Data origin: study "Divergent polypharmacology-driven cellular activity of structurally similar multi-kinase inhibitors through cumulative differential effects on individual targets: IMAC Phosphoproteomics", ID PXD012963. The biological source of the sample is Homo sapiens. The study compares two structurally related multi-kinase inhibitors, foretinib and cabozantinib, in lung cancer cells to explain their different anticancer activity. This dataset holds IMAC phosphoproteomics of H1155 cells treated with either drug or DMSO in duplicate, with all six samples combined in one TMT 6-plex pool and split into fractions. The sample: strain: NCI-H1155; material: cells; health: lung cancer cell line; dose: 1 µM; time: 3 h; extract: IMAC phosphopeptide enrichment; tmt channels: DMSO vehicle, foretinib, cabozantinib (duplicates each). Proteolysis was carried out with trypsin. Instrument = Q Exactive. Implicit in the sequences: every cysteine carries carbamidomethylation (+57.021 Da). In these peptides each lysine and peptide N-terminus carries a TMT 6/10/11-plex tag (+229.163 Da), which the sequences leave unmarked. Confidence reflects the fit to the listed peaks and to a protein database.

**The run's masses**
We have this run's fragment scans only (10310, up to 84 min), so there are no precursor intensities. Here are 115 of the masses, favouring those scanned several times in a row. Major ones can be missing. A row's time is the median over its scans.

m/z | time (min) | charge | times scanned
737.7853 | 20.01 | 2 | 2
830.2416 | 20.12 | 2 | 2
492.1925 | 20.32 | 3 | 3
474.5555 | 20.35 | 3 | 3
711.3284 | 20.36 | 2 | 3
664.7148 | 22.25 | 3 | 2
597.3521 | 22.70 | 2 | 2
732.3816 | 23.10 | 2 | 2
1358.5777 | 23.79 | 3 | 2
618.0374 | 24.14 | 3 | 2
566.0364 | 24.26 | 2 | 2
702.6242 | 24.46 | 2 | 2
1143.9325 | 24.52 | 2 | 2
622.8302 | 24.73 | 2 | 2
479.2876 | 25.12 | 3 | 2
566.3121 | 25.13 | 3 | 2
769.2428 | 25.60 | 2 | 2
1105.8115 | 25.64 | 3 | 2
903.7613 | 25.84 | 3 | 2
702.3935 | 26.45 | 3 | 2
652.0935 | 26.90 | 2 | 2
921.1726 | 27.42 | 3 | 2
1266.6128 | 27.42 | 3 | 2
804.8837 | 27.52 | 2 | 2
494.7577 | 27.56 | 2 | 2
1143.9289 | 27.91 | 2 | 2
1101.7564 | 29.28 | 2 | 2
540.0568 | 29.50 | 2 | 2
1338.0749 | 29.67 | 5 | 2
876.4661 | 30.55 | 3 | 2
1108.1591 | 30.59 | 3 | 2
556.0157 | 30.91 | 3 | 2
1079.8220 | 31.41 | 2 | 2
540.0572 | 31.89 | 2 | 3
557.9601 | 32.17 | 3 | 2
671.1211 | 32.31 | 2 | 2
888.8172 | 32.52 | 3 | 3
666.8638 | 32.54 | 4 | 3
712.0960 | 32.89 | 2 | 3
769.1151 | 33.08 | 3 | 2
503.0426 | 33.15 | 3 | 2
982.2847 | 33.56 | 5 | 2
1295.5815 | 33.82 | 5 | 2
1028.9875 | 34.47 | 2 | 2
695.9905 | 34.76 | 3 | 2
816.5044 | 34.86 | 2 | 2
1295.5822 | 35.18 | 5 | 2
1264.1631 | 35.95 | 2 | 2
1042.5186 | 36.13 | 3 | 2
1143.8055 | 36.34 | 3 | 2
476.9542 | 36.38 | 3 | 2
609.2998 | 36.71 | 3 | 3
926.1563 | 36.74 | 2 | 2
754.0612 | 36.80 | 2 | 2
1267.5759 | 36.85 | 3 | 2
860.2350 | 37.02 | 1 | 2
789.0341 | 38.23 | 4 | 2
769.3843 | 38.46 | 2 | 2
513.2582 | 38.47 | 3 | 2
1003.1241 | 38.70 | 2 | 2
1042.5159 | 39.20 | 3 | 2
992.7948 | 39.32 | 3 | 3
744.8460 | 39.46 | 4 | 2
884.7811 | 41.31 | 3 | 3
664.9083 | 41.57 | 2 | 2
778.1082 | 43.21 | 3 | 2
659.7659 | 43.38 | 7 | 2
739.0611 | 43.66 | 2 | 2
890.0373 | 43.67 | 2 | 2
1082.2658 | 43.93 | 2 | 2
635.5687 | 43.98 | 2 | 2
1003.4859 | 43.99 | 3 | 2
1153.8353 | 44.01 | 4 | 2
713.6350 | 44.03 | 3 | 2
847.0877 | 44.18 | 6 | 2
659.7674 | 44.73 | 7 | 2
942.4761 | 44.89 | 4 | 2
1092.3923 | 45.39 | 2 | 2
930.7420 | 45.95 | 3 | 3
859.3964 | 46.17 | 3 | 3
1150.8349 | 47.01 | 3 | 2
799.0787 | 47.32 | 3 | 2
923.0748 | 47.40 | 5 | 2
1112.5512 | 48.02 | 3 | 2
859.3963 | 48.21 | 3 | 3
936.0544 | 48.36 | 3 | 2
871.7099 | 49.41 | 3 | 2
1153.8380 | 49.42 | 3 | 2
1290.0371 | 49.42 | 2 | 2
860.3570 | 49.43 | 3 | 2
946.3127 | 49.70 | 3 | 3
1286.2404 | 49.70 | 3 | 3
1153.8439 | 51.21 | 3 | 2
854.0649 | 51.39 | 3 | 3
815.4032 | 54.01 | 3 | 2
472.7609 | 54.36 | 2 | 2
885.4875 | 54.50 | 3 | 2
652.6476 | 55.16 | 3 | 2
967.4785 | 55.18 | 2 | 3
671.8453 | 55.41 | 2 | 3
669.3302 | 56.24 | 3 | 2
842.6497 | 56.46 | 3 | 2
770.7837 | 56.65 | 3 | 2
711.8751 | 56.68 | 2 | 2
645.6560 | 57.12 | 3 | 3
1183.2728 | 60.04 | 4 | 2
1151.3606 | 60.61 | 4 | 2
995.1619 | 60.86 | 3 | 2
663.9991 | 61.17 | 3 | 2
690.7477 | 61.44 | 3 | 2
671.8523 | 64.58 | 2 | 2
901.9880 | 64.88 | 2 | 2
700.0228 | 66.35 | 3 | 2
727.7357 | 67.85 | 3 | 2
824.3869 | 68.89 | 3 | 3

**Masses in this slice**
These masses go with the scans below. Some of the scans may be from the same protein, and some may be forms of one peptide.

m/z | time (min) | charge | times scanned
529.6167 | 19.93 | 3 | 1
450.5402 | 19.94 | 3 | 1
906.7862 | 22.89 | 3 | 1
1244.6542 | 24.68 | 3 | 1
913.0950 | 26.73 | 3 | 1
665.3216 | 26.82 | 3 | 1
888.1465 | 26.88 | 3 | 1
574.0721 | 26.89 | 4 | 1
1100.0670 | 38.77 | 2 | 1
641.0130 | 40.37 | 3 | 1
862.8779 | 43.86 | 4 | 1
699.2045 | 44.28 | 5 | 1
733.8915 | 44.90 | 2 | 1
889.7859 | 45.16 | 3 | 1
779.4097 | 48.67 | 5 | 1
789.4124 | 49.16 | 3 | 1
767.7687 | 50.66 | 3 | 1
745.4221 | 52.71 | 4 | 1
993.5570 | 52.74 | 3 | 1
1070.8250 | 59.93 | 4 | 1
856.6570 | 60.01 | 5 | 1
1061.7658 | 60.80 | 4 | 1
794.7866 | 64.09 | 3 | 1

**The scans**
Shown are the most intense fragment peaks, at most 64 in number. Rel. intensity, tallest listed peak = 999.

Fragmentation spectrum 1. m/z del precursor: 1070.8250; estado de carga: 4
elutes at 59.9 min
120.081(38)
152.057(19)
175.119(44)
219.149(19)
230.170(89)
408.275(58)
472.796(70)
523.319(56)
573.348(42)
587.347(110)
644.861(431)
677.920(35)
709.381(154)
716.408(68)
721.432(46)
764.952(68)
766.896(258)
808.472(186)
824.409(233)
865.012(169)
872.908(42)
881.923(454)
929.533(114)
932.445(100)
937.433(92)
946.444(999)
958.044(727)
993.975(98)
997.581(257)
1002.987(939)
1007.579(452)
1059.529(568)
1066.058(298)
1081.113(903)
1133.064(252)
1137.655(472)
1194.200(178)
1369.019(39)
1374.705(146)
Matched peaks:
175.12,y(1) +R
716.41,y(6)
997.58,y(9) +PAI
677.92,y(10)++ +K
721.43,y(11)++ +S
764.95,y(12)++ +S
808.47,y(13)++ +S
865.01,y(14)++ +I
929.53,y(15)++ +E
958.04,y(16)++ +G
1007.58,y(17)++ +V
1081.11,y(18)++ +F
1137.66,y(19)++ +I
1194.20,y(20)++ +L
408.28,b(3)++ +KVE
472.80,b(4)++ +E
523.32,b(5)++ +T
587.35,b(6)++ +Q
644.86,b(7)++ +D
709.38,b(8)++ +E
766.90,b(9)++ +D
824.41,b(10)++ +D
881.92,b(11)++ +D
946.44,b(12)++ +E
1002.99,b(13)++ +L
1059.53,b(14)++ +I
1133.06,b(15)++ +F
937.43,b(12)-H2O++
993.98,b(13)-H2O++
1066.06,precursor-NH3++++
120.08,imm. F
230.17,whole tag
Possible identities:
  KVEETQDEDDDELIFVGEISSSKPAISNILNR selected as M+2, firm, 99%
From: Zinc finger protein 280C (ZNF280C, Q8ND82)

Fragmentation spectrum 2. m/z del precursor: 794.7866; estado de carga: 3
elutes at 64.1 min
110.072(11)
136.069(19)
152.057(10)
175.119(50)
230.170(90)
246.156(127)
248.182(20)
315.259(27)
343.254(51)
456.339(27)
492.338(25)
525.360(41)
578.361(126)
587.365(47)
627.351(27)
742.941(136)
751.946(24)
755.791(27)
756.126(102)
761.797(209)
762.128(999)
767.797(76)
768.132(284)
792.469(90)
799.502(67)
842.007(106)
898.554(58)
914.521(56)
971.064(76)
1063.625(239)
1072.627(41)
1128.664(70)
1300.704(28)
Matched peaks:
175.12,y(1) +R
246.16,y(2) +A
799.50,y(7)
914.52,y(8) +D
1128.66,y(10) +TL
1300.70,y(12) +GD
343.25,b(1) +L
456.34,b(2) +L
627.35,b(7)++
971.06,y(16)-H3PO4++
525.36,b(3)-H3PO4
1063.63,b(5)-H2O
492.34,b(5)-H3PO4++
578.36,b(7)-H3PO4++
742.94,b(10)-H3PO4++
792.47,b(11)-H3PO4++
842.01,b(12)-H3PO4++
898.55,b(13)-H3PO4++
315.26,a(1)
761.80,precursor-H3PO4+++
230.17,whole tag
762.13,precursor-H3PO4+++ M+1
Possible identities:
  LLS[Phospho]TKGDTLDVVLLEAR selected as M+1, good, 95%
From: Transcription initiation factor TFIID subunit 3 (TAF3, Q5VWG9)

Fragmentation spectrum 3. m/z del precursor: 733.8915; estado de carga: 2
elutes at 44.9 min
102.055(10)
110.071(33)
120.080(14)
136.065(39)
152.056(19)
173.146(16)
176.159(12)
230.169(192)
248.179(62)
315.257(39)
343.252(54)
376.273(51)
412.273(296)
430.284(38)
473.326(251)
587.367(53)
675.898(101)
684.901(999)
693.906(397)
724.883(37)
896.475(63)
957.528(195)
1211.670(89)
Matched peaks:
376.27,y(1) +K
473.33,y(2) +P
587.37,y(3) +N
957.53,y(6) +PSW
343.25,b(1) +L
412.27,b(2)-H3PO4
896.48,b(6)-H3PO4
315.26,a(1)
684.90,precursor-H3PO4++
724.88,precursor-H2O++
230.17,whole tag
Possible identities:
  LS[Phospho]PSWNPK, good, 95%
From: Autophagy-related protein 2 homolog B (ATG2B, Q96BY7)

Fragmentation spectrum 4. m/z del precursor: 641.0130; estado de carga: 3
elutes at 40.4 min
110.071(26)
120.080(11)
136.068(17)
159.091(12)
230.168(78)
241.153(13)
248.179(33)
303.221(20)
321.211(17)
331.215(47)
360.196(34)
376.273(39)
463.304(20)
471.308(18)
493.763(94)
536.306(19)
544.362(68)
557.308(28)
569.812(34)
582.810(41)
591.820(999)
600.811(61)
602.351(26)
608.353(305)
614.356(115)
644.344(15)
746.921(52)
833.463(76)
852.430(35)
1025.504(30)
Matched peaks:
376.27,y(1) +K
544.36,y(3) +PA
321.21,y(4)++ +P
331.22,b(1) +T
557.31,b(3) +PE
644.34,b(4) +S
493.76,b(6)++ +WR
746.92,y(11)-H3PO4++
591.82,b(8)-H3PO4++
303.22,a(1)
608.35,precursor-H3PO4+++
159.09,imm. W
230.17,whole tag
Possible identities:
  TPESWRLT[Phospho]PPAK, firm, 99%
From: Forkhead box protein M1 (FOXM1, Q08050)

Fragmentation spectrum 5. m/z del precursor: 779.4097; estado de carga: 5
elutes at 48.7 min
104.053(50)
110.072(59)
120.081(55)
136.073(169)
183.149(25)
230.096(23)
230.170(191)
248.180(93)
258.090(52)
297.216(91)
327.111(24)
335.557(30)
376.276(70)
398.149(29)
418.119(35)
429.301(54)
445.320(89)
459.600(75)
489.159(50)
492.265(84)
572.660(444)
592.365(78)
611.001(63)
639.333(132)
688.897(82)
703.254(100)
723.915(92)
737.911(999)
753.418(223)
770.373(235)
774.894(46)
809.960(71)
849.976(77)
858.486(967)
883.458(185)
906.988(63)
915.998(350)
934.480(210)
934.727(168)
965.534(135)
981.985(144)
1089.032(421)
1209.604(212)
Matched peaks:
376.28,y(1) +K
445.32,y(3)++ +RK
297.22,y(3)+++
335.56,y(4)+++ +D
688.90,y(7)++ +NEE
459.60,y(7)+++
753.42,y(8)++ +E
809.96,y(9)++ +I
858.49,y(10)++ +P
572.66,y(10)+++
916.00,y(11)++ +D
611.00,y(11)+++
965.53,y(12)++ +V
1209.60,y(16)++
492.27,b(2) +FD
639.33,b(3) +F
770.37,b(4) +M
883.46,b(5) +L
737.91,b(8)++ +YAK
981.99,b(12)++
1089.03,b(14)++ +VD
849.98,y(10)-NH3++
906.99,y(11)-H2O++
230.10,internal PC-CO
258.09,internal PC
418.12,internal PCC
429.30,internal AK
489.16,internal PCCA
592.37,internal YAK
703.25,internal PCCAVD
104.05,imm. M
120.08,imm. F
136.07,imm. Y
230.17,whole tag
Possible identities:
  FDFMLYAKPCCAVDPIENEEDRKK selected as M+1, firm, 99%
From: E3 ubiquitin-protein ligase UBR4 (UBR4, Q5T4S7)

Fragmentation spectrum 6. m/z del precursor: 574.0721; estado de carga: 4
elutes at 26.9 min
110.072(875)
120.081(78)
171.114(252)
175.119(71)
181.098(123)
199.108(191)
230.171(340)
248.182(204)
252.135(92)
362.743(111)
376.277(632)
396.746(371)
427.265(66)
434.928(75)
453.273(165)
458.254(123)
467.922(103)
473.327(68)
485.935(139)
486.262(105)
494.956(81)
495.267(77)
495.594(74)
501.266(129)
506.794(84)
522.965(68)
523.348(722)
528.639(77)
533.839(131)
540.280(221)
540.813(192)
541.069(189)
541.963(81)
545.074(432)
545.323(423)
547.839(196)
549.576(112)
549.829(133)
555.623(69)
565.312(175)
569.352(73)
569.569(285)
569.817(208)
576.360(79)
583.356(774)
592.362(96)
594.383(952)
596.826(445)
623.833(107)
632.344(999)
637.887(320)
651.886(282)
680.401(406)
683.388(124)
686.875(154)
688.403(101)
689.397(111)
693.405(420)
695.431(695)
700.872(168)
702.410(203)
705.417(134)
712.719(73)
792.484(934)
Matched peaks:
376.28,y(1) +K
523.35,y(2) +F
594.38,y(3) +A
695.43,y(4) +T
792.48,y(5) +P
396.75,y(5)++
540.28,b(6)++
596.83,b(7)++ +L
632.34,b(8)++ +A
700.87,b(9)++ +H
501.27,b(10)+++ +T
506.79,y(7)-H2O++
362.74,b(4)-H3PO4++
427.27,b(5)-H3PO4++
547.84,b(7)-H3PO4++
583.36,b(8)-H3PO4++
623.83,b(8)-NH3++
651.89,b(9)-H3PO4++
702.41,b(10)-H3PO4++
549.58,precursor-H3PO4++++
569.57,precursor-H2O++++
569.82,precursor-NH3++++
171.11,internal TP-CO
181.10,internal TP-H2O
199.11,internal TP
110.07,imm. H
120.08,imm. F
230.17,whole tag
549.83,precursor-H3PO4++++ M+1
Possible identities:
  RRLS[Phospho]EQLAHTPTAFK, firm, 99%
From: Phosphatidylinositol 4-kinase beta (PI4KB, Q9UBF8)

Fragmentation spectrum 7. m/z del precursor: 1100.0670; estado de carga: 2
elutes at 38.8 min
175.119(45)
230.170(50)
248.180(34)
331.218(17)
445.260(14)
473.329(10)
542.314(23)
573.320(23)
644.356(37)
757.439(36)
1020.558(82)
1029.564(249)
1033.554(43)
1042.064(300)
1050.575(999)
Matched peaks:
175.12,y(1) +R
542.31,y(4) +PNR
331.22,b(1) +T
445.26,b(2) +N
573.32,b(3) +Q
644.36,b(4) +A
757.44,b(5) +I
1050.58,precursor-H3PO4++
230.17,whole tag
Possible identities:
  TNQAILSQLYQS[Phospho]PNRR selected as M+1, tentative, 50%
  TNQAILS[Phospho]QLYQSPNRR selected as M+1, speculative, 30%
The site of the modification is ambiguous.
From: ELAV-like protein 2 (ELAVL2, Q12926)

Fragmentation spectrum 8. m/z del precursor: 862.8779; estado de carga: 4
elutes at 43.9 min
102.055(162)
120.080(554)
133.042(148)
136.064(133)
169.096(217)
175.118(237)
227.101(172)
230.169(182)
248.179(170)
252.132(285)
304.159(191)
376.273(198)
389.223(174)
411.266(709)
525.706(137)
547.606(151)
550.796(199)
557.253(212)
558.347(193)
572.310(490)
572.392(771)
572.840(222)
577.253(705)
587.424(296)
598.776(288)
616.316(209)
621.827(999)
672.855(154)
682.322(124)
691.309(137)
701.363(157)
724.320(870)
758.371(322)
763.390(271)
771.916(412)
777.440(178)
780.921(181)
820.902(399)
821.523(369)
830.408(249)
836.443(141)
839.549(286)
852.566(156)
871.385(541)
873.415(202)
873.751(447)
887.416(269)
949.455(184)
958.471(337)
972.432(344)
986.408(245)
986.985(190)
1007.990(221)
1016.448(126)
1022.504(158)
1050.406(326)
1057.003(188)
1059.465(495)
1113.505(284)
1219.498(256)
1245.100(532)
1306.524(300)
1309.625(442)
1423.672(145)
Matched peaks:
175.12,y(1) +R
304.16,y(2) +E
577.25,y(5) +GSE
724.32,y(6) +F
871.39,y(7) +F
972.43,y(8) +T
1059.47,y(9) +S
1219.50,y(10) +C
1306.52,y(11) +S
621.83,b(8)++
763.39,b(10)++ +PW
820.90,b(11)++ +D
547.61,b(11)+++
821.52,b(5)-H3PO4
411.27,b(5)-H3PO4++
572.84,b(8)-H3PO4++
771.92,b(11)-H3PO4++
836.44,b(12)-H3PO4++
958.47,b(14)-H3PO4++
986.99,b(15)-H3PO4++
1022.50,b(16)-H3PO4++
227.10,internal PE
102.06,imm. E
120.08,imm. F
133.04,imm. C(cam)
230.17,whole tag
Possible identities:
  LRRPS[Phospho]PPEPWDEEDGASCSTFFGSEER selected as M+1, firm, 99%
From: PHD and RING finger domain-containing protein 1 (PHRF1, Q9P1Y6)

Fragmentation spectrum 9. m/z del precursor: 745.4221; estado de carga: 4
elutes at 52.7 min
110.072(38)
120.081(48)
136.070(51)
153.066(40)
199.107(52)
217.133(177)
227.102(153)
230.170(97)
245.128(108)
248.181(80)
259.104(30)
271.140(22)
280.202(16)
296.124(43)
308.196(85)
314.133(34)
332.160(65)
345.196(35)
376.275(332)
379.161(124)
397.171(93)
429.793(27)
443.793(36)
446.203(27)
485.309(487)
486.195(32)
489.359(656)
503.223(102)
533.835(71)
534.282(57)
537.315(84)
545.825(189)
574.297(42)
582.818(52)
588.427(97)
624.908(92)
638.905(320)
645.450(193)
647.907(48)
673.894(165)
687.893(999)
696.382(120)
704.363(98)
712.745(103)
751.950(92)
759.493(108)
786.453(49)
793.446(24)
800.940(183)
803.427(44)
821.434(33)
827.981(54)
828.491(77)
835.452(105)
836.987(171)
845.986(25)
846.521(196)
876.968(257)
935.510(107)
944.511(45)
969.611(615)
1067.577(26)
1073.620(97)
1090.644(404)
Matched peaks:
376.28,y(1) +K
489.36,y(2) +L
588.43,y(3) +V
645.45,y(4) +G
759.49,y(5) +N
846.52,y(6) +S
1090.64,y(8) +PF
545.83,y(8)++
345.20,b(1) +D
443.79,b(4)++ +KAI
582.82,b(6)++ +T[Phospho]P
687.89,b(8)++ +PL
800.94,b(10)++ +PE
944.51,b(13)++ +STV
1073.62,y(8)-NH3
537.32,y(8)-NH3++
793.45,y(13)-H2O++
969.61,b(5)-H3PO4
485.31,b(5)-H3PO4++
533.84,b(6)-H3PO4++
638.91,b(8)-H3PO4++
751.95,b(10)-H3PO4++
835.45,b(11)-H2O++
845.99,b(12)-H3PO4++
935.51,b(13)-H2O++
199.11,internal PE-CO
217.13,internal PF-CO
227.10,internal PE
245.13,internal PF
259.10,internal SNG
271.14,internal NGV
296.12,internal PES-H2O
308.20,internal PPL
314.13,internal PES
332.16,internal PFS
446.20,internal PFSN
503.22,internal PFSNG
120.08,imm. F
230.17,whole tag
Possible identities:
  DKAIT[Phospho]PPLPESTVPFSNGVLK selected as M+1, firm, 99%
From: A-kinase anchor protein 1, mitochondrial (AKAP1, Q92667)

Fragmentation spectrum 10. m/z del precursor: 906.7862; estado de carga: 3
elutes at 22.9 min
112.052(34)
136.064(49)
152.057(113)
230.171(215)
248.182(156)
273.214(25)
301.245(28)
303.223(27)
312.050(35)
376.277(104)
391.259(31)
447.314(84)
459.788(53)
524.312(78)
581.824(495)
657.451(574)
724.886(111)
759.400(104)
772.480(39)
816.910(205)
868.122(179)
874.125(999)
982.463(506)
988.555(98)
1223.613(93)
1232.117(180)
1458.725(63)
Matched peaks:
376.28,y(1) +K
447.31,y(2) +A
657.45,y(4) +PL
772.48,y(5) +D
988.56,y(7) +SE
391.26,b(3)++ +GHK
459.79,b(4)++ +H
524.31,b(5)++ +E
581.82,b(6)++ +D
724.89,b(9)++ +GTQ
1458.73,y(12)-H3PO4
759.40,b(10)-H3PO4++
816.91,b(11)-H3PO4++
982.46,b(14)-H3PO4++
874.13,precursor-H3PO4+++
230.17,whole tag
Possible identities:
  GHKHEDGTQS[Phospho]DSEDPLAK, good, 90%
  GHKHEDGT[Phospho]QSDSEDPLAK, speculative, 5%
The site of the modification is ambiguous.
From: Centrosomal protein of 170 kDa protein B (CEP170B, Q9Y4F5)

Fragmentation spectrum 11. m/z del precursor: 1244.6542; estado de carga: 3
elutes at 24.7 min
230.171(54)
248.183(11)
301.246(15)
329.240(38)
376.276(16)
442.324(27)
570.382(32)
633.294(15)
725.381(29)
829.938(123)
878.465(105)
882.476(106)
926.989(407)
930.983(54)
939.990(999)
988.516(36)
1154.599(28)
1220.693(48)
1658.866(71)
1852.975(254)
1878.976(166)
Matched peaks:
376.28,y(1) +K
1220.69,y(6)
1658.87,y(10)
829.94,y(10)++
878.47,y(11)++ +P
1852.98,y(12) +P
926.99,y(12)++
329.24,b(1) +V
442.32,b(2) +I
570.38,b(3) +Q
1154.60,b(7)
882.48,b(10)++ +HKD
1878.98,b(11) +D
939.99,b(11)++
988.52,b(12)++ +P
930.98,b(11)-H2O++
301.25,a(1)
633.29,internal PPPPED
725.38,internal HKDD
230.17,whole tag
Possible identities:
  VIQWCTHHKDDPPPPEDDENKEK selected as M+1, good, 90%
From: S-phase kinase-associated protein 1 (SKP1, P63208)

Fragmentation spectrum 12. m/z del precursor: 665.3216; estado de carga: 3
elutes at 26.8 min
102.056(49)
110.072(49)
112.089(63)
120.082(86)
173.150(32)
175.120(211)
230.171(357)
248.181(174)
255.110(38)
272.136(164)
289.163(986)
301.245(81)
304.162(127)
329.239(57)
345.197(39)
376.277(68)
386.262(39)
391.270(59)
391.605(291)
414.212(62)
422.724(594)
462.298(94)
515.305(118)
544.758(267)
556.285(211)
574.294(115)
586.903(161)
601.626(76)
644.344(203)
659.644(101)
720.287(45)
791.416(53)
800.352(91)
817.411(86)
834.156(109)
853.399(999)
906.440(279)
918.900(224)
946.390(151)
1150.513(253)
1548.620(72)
Matched peaks:
175.12,y(1) +R
289.16,y(2) +N
574.29,y(5) +GLD
422.72,y(7)++ +NR
544.76,y(9)++ +ED
329.24,b(1) +V
386.26,b(2) +G
515.31,b(3) +E
644.34,b(4) +E
791.42,b(5) +F
906.44,b(6) +D
1150.51,b(8) +ED
853.40,b(13)++
272.14,y(2)-NH3
556.29,y(5)-H2O
414.21,y(7)-NH3++
301.25,a(1)
659.64,precursor-NH3+++
102.06,imm. E
120.08,imm. F
230.17,whole tag
Possible identities:
  VGEEFDEDNRGLDNR, firm, 99%
From: Retinoid-binding protein 7 (RBP7, Q96R05)

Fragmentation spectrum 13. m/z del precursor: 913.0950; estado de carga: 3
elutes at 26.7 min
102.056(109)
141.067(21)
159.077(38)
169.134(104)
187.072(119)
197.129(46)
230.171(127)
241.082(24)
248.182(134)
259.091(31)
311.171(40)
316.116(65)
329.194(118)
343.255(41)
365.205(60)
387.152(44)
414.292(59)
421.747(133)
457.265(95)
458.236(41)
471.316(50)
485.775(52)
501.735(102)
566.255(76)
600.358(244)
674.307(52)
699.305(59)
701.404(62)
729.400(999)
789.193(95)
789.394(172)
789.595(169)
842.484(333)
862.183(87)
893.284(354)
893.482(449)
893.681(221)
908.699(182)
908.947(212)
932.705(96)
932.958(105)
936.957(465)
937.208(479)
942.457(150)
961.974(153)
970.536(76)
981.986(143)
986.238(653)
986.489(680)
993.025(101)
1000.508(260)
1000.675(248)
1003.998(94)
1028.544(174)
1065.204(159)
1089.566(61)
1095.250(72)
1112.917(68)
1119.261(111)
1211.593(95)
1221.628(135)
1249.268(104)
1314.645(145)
Matched peaks:
600.36,b(3) +EIQ
729.40,b(4) +E
842.48,b(5) +L
970.54,b(6) +Q
701.40,a(4)
102.06,imm. E
230.17,whole tag
Possible identities:
  EIQELQSKPDRS[Phospho]AEES[Phospho]DR selected as M+2, speculative, 15%
  EIQELQS[Phospho]KPDRSAEES[Phospho]DR selected as M+2, speculative, 15%
  EIQELQS[Phospho]KPDRS[Phospho]AEESDR selected as M+2, speculative, 10%
The site of the modification is ambiguous.
From: Afadin (AFDN, P55196), if the peptide is right

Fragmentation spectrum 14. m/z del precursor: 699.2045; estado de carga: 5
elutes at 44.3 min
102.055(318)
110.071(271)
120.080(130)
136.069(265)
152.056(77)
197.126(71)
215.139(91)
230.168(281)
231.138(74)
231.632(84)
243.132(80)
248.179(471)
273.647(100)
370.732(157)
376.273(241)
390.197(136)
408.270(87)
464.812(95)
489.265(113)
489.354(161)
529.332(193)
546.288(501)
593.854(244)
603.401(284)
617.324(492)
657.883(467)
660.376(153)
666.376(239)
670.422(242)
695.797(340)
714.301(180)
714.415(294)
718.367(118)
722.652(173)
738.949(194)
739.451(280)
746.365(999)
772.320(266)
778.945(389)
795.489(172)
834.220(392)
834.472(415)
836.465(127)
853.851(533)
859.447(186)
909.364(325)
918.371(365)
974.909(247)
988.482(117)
Matched peaks:
376.27,y(1) +K
489.35,y(2) +L
603.40,y(3) +N
370.73,y(4)++ +H
670.42,y(7)++ +KEI
738.95,y(8)++ +H
795.49,y(9)++ +L
408.27,b(3)++ +VKE
464.81,b(4)++ +L
529.33,b(5)++ +E
593.85,b(6)++ +E
657.88,b(7)++ +Q
778.95,b(9)++ +LE
836.47,b(10)++ +N[Deamidated]
102.06,imm. E
110.07,imm. H
230.17,whole tag
739.45,y(8)++ M+1
Possible identities:
  VKELEEQLEN[Deamidated]ETLHKEIHNLK selected as M+1, fair, 65%
  VKELEEQLENETLHKEIHNLK selected as M+2, speculative, 25%
Either deamidation, or the instrument picked a heavier isotope.
From: Shootin-1 (SHTN1, A0MZ66)

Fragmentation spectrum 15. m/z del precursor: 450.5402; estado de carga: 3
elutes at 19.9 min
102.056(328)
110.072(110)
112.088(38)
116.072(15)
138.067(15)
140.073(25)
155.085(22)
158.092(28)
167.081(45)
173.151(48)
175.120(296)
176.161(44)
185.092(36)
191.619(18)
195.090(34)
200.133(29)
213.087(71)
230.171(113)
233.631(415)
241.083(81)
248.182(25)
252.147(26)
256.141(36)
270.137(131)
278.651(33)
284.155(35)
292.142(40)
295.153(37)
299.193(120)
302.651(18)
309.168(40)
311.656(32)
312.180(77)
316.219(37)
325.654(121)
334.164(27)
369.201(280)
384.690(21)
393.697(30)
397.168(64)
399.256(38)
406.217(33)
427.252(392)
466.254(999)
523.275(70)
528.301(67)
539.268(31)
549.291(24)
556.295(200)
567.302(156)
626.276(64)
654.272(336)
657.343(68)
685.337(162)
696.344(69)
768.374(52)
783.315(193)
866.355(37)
Matched peaks:
175.12,y(1) +R
312.18,y(2) +H
369.20,y(3) +G
466.25,y(4) +P
233.63,y(4)++
567.30,y(5) +T
284.16,y(5)++
696.34,y(6) +E
397.17,b(1) +S[Phospho]
654.27,b(3) +QE
783.32,b(4) +E
158.09,y(1)-NH3
295.15,y(2)-NH3
549.29,y(5)-H2O
427.25,b(2)-H3PO4
556.30,b(3)-H3PO4
685.34,b(4)-H3PO4
866.36,b(5)-H2O
539.27,b(8)-H3PO4++
626.28,a(3)
195.09,internal GH
292.14,internal PGH
102.06,imm. E
110.07,imm. H
112.09,imm. R-NH3
230.17,whole tag
Possible identities:
  S[Phospho]QEETPGHR, firm, 99%
From: Neurosecretory protein VGF (VGF, O15240)

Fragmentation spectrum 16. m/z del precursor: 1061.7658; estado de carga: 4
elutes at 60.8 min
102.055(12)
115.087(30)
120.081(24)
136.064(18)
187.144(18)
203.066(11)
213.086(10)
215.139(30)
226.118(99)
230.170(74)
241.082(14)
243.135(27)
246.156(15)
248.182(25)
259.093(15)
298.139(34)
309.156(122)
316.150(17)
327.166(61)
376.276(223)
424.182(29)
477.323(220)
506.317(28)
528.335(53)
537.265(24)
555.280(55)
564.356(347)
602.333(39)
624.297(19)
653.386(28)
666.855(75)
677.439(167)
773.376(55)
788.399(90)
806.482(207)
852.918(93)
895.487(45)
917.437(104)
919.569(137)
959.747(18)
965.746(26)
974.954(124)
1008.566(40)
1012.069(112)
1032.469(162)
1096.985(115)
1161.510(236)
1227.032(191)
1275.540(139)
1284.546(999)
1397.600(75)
Matched peaks:
376.28,y(1) +K
477.32,y(2) +T
564.36,y(3) +S
677.44,y(4) +L
806.48,y(5) +E
919.57,y(6) +I
602.33,b(7)++
666.86,b(8)++ +E
788.40,b(11)++ +GGE
852.92,b(12)++ +E
917.44,b(13)++ +E
974.95,b(14)++ +D
1032.47,b(15)++ +D
1096.99,b(16)++ +E
1161.51,b(17)++ +E
1227.03,b(18)++ +M
1284.55,b(19)++ +D
1275.54,b(19)-H2O++
187.14,internal TI-CO
203.07,internal DS
213.09,internal DP
215.14,internal TI
226.12,internal PQ
241.08,internal EE-H2O
243.14,internal IE
259.09,internal EE
298.14,internal IDS-H2O
309.16,internal PQT-H2O
316.15,internal IDS
327.17,internal PQT
555.28,internal PQTID
102.06,imm. E
230.17,whole tag
Possible identities:
  KEAEGTEEGGEEEDDEEMDPQTIDSLIELSTK selected as M+3, fair, 75%
  KEAEGTEEGGEEEDDEEMDPQ[Deamidated]TIDSLIELSTK selected as M+2, speculative, 20%
Either deamidation, or the instrument picked a heavier isotope.
From: Neurosecretory protein VGF (VGF, O15240)

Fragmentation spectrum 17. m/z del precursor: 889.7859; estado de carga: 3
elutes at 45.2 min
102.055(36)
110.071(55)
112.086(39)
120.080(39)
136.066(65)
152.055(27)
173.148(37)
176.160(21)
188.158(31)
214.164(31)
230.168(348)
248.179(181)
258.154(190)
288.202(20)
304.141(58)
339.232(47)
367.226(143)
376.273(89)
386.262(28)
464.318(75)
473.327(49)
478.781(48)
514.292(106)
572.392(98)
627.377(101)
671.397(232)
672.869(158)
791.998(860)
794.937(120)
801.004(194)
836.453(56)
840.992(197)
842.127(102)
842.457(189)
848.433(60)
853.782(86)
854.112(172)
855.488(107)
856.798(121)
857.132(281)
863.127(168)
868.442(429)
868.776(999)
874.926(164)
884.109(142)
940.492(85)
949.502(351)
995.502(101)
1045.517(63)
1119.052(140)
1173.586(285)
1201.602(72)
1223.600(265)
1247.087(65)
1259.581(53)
Matched peaks:
367.23,b(1) +H
514.29,b(2) +F
627.38,b(3) +I
855.49,b(5) +LD
1259.58,b(8) +ECD
995.50,b(12)++
1173.59,b(15)++ +QLD
258.15,y(2)-CH4SO
304.14,y(2)-H2O
339.23,a(1)
868.44,precursor-CH4SO+++
102.06,imm. E
110.07,imm. H
112.09,imm. R-NH3
120.08,imm. F
230.17,whole tag
868.78,precursor-CH4SO+++ M+1
Possible identities:
  HFILDECDKMLEQLDM[Oxidation]R, good, 90%
From: Spliceosome RNA helicase DDX39B (DDX39B, Q13838)

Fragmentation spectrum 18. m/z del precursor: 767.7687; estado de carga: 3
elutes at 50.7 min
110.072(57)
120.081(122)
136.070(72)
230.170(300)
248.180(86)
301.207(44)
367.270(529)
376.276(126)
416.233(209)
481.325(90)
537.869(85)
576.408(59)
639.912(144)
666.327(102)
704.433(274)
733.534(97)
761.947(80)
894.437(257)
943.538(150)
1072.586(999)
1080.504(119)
Matched peaks:
376.28,y(1) +K
733.53,y(2) +K
367.27,y(2)++
481.33,y(4)++ +LD
537.87,y(5)++ +L
639.91,y(7)++ +GF
704.43,y(8)++ +E
761.95,y(9)++ +D
943.54,y(12)++ +SYL
301.21,b(1) +A
416.23,b(2) +D
666.33,b(4) +SY
894.44,b(6) +LD
1080.50,b(8) +EG
120.08,imm. F
230.17,whole tag
Possible identities:
  ADSYLDEGFLLDKK, firm, 99%
From: T-complex protein 1 subunit beta (CCT2, P78371)

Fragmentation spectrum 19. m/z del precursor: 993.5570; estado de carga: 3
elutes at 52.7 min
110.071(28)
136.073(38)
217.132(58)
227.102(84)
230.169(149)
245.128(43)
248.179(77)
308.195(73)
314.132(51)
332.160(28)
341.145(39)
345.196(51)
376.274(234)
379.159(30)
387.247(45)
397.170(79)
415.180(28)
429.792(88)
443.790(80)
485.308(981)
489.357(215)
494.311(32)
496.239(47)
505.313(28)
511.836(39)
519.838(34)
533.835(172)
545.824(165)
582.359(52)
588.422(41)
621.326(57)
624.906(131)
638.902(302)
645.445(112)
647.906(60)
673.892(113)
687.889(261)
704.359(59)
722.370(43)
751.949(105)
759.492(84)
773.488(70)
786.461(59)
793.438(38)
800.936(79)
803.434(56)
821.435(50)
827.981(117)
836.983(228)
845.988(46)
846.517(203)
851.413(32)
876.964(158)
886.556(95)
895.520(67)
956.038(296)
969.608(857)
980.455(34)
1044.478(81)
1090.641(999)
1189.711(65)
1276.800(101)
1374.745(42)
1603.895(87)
Matched peaks:
376.27,y(1) +K
489.36,y(2) +L
588.42,y(3) +V
645.45,y(4) +G
759.49,y(5) +N
846.52,y(6) +S
1090.64,y(8) +PF
545.82,y(8)++
1189.71,y(9) +V
1603.90,y(13)
956.04,y(16)++ +PPL
345.20,b(1) +D
773.49,b(3) +KA
387.25,b(3)++
443.79,b(4)++ +I
687.89,b(8)++
800.94,b(10)++ +PE
793.44,y(13)-H2O++
969.61,b(5)-H3PO4
485.31,b(5)-H3PO4++
533.84,b(6)-H3PO4++
582.36,b(7)-H3PO4++
1276.80,b(8)-H3PO4
638.90,b(8)-H3PO4++
751.95,b(10)-H3PO4++
845.99,b(12)-H3PO4++
895.52,b(13)-H3PO4++
217.13,internal PF-CO
227.10,internal PE
245.13,internal PF
308.20,internal PPL
314.13,internal PES
332.16,internal PFS
415.18,internal PEST
621.33,internal PPLPES
230.17,whole tag
Possible identities:
  DKAIT[Phospho]PPLPESTVPFSNGVLK selected as M+1, firm, 99%
From: A-kinase anchor protein 1, mitochondrial (AKAP1, Q92667)

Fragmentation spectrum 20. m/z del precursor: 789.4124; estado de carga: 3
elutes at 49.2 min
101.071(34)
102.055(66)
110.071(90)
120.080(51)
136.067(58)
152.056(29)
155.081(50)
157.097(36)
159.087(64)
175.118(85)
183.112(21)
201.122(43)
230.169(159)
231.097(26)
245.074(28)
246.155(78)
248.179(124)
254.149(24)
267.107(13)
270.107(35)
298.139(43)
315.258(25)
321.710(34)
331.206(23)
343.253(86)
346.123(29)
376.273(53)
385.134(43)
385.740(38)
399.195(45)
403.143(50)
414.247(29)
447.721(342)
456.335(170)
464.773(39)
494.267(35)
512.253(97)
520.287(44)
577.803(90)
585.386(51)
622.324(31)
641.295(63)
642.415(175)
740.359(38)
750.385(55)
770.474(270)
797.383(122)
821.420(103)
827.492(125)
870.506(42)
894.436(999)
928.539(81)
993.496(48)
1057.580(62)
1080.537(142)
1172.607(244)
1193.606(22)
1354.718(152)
Matched peaks:
175.12,y(1) +R
246.16,y(2) +A
512.25,y(4) +HE
641.30,y(5) +E
740.36,y(6) +V
797.38,y(7) +G
399.20,y(7)++
894.44,y(8) +P
447.72,y(8)++
993.50,y(9) +V
1080.54,y(10) +S
343.25,b(1) +I
456.34,b(2) +L
642.42,b(3) +W
770.47,b(4) +Q
827.49,b(5) +G
928.54,b(6) +T
1057.58,b(7) +E
1172.61,b(8) +D
1354.72,b(10)-H2O
315.26,a(1)
155.08,internal PG
157.10,internal GV
183.11,internal LS-H2O
201.12,internal LS
231.10,internal TE
245.07,internal ED
254.15,internal VPG
267.11,internal EH
346.12,internal TED
403.14,internal GTED
101.07,imm. Q
102.06,imm. E
110.07,imm. H
230.17,whole tag
Possible identities:
  ILWQGTEDLSVPGVEHEAR selected as M+1, good, 90%

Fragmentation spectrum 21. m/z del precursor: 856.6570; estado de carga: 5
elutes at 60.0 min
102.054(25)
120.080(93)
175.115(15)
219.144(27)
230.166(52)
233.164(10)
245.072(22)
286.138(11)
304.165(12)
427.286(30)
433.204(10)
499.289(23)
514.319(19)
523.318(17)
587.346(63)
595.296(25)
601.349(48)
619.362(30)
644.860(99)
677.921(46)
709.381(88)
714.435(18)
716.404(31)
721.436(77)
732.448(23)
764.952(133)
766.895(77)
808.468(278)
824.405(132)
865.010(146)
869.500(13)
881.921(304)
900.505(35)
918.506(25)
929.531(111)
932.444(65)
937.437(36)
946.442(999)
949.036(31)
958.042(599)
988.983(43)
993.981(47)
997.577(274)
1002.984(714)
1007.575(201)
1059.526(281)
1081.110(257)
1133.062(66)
Matched peaks:
716.40,y(6)
997.58,y(9) +PAI
499.29,y(9)++
677.92,y(10)++ +K
721.44,y(11)++ +S
764.95,y(12)++ +S
808.47,y(13)++ +S
865.01,y(14)++ +I
929.53,y(15)++ +E
958.04,y(16)++ +G
1007.58,y(17)++ +V
1081.11,y(18)++ +F
523.32,b(5)++
587.35,b(6)++ +Q
644.86,b(7)++ +D
709.38,b(8)++ +E
766.90,b(9)++ +D
824.41,b(10)++ +D
881.92,b(11)++ +D
946.44,b(12)++ +E
1002.98,b(13)++ +L
1059.53,b(14)++ +I
1133.06,b(15)++ +F
949.04,y(16)-H2O++
937.44,b(12)-H2O++
993.98,b(13)-H2O++
286.14,internal VGE
304.17,internal FVG
433.20,internal FVGE
619.36,internal SSSK
102.05,imm. E
120.08,imm. F
Possible identities:
  KVEETQDEDDDELIFVGEISSSKPAISNILNR selected as M+1, firm, 99%
From: Zinc finger protein 280C (ZNF280C, Q8ND82)

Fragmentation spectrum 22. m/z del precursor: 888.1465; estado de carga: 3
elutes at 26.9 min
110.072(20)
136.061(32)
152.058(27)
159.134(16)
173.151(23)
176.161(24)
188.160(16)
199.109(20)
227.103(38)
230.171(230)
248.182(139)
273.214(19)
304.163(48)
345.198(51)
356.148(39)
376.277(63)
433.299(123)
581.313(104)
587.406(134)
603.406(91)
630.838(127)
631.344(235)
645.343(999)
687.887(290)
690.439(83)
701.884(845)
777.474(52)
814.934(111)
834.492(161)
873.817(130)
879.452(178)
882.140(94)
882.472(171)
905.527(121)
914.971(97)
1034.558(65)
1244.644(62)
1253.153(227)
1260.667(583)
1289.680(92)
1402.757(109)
Matched peaks:
376.28,y(1) +K
433.30,y(2) +G
603.41,y(4) +GL
690.44,y(5) +S
777.47,y(6) +S
834.49,y(7) +G
905.53,y(8) +A
1260.67,y(11) +PEE
630.84,y(11)++
345.20,b(1) +D
581.31,b(6)++
1289.68,b(7) +Q
645.34,b(7)++
1402.76,b(8) +I
701.88,b(8)++
814.93,b(10)++ +PE
879.45,b(11)++ +E
914.97,b(12)++ +A
882.14,precursor-H2O+++
882.47,precursor-NH3+++
199.11,internal PE-CO
227.10,internal PE
356.15,internal PEE
230.17,whole tag
Possible identities:
  DSEKENQIPEEAGSSGLGK, firm, 99%
From: PCNA-associated factor (PCLAF, Q15004)

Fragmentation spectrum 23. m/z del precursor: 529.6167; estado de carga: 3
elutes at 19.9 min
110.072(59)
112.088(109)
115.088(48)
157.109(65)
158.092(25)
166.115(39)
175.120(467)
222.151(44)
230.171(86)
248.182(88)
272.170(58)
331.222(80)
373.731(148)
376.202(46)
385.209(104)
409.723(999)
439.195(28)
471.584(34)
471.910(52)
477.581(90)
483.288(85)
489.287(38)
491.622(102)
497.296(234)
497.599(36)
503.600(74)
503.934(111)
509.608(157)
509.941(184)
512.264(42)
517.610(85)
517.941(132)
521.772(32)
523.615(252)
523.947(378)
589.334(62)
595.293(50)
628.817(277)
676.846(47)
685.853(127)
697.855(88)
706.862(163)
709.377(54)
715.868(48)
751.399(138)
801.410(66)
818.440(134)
Matched peaks:
175.12,y(1) +R
331.22,y(2) +R
166.12,y(2)++
385.21,y(6)++
222.15,b(2)++ +GR
818.44,b(5) +YPD
409.72,b(5)++
521.77,b(7)++ +HS
628.82,b(9)++ +VD
706.86,b(10)++ +R
157.11,y(1)-H2O
158.09,y(1)-NH3
751.40,y(6)-H2O
376.20,y(6)-H2O++
589.33,b(3)-NH3
801.41,b(5)-NH3
523.62,precursor-H2O+++
523.95,precursor-NH3+++
439.20,internal DHSV
110.07,imm. H
112.09,imm. R-NH3
230.17,whole tag
Possible identities:
  GRYPDHSVDRR, good, 95%
From: Scaffold attachment factor B1 (SAFB, Q15424)

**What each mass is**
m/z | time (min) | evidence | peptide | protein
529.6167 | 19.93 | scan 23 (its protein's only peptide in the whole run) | GRYPDHSVDRR | SAFB (rests on one peptide)
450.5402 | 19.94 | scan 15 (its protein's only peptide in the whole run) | S[Phospho]QEETPGHR | VGF (rests on one peptide)
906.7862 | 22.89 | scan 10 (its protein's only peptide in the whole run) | GHKHEDGTQS[Phospho]DSEDPLAK (site uncertain) | CEP170B (rests on one peptide)
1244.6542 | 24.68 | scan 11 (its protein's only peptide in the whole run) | VIQWCTHHKDDPPPPEDDENKEK selected as M+1 | SKP1 (rests on one peptide)
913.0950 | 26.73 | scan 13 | EIQELQSKPDRS[Phospho]AEES[Phospho]DR selected as M+2 (only a guess) | AFDN, if the peptide is right
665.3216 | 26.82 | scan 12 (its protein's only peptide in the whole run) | VGEEFDEDNRGLDNR | RBP7 (rests on one peptide)
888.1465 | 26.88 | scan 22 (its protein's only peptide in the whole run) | DSEKENQIPEEAGSSGLGK | PCLAF (rests on one peptide)
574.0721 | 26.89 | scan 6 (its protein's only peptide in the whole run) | RRLS[Phospho]EQLAHTPTAFK | PI4KB (rests on one peptide)
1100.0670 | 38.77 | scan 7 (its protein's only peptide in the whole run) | TNQAILSQLYQS[Phospho]PNRR selected as M+1 (site uncertain) | ELAVL2 (rests on one peptide)
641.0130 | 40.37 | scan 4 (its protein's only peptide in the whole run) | TPESWRLT[Phospho]PPAK | FOXM1 (rests on one peptide)
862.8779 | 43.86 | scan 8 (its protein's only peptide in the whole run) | LRRPS[Phospho]PPEPWDEEDGASCSTFFGSEER selected as M+1 | PHRF1 (rests on one peptide)
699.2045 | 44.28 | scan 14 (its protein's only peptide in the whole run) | VKELEEQLEN[Deamidated]ETLHKEIHNLK selected as M+1 (uncertain) | SHTN1 (rests on one peptide)
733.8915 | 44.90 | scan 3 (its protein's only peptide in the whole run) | LS[Phospho]PSWNPK | ATG2B (rests on one peptide)
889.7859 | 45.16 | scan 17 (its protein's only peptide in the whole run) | HFILDECDKMLEQLDM[Oxidation]R | DDX39B (rests on one peptide)
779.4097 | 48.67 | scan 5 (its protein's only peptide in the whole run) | FDFMLYAKPCCAVDPIENEEDRKK selected as M+1 | UBR4 (rests on one peptide)
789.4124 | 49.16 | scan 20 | ILWQGTEDLSVPGVEHEAR selected as M+1 | -
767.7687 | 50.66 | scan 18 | ADSYLDEGFLLDKK | CCT2
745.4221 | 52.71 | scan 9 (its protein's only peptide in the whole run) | DKAIT[Phospho]PPLPESTVPFSNGVLK selected as M+1 | AKAP1 (rests on one peptide)
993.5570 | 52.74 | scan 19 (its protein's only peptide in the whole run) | DKAIT[Phospho]PPLPESTVPFSNGVLK selected as M+1 | AKAP1 (rests on one peptide)
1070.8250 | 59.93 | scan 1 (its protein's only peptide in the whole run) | KVEETQDEDDDELIFVGEISSSKPAISNILNR selected as M+2 | ZNF280C (rests on one peptide)
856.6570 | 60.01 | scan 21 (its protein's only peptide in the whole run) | KVEETQDEDDDELIFVGEISSSKPAISNILNR selected as M+1 | ZNF280C (rests on one peptide)
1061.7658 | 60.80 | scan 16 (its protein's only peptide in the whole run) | KEAEGTEEGGEEEDDEEMDPQTIDSLIELSTK selected as M+3 (uncertain) | VGF (rests on one peptide)
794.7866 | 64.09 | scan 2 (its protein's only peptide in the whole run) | LLS[Phospho]TKGDTLDVVLLEAR selected as M+1 | TAF3 (rests on one peptide)

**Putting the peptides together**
- Scans 15 and 16: 2 peptides of Neurosecretory protein VGF (VGF, O15240). These scans cover residues 420-428 and 430-461 of its 615 residues.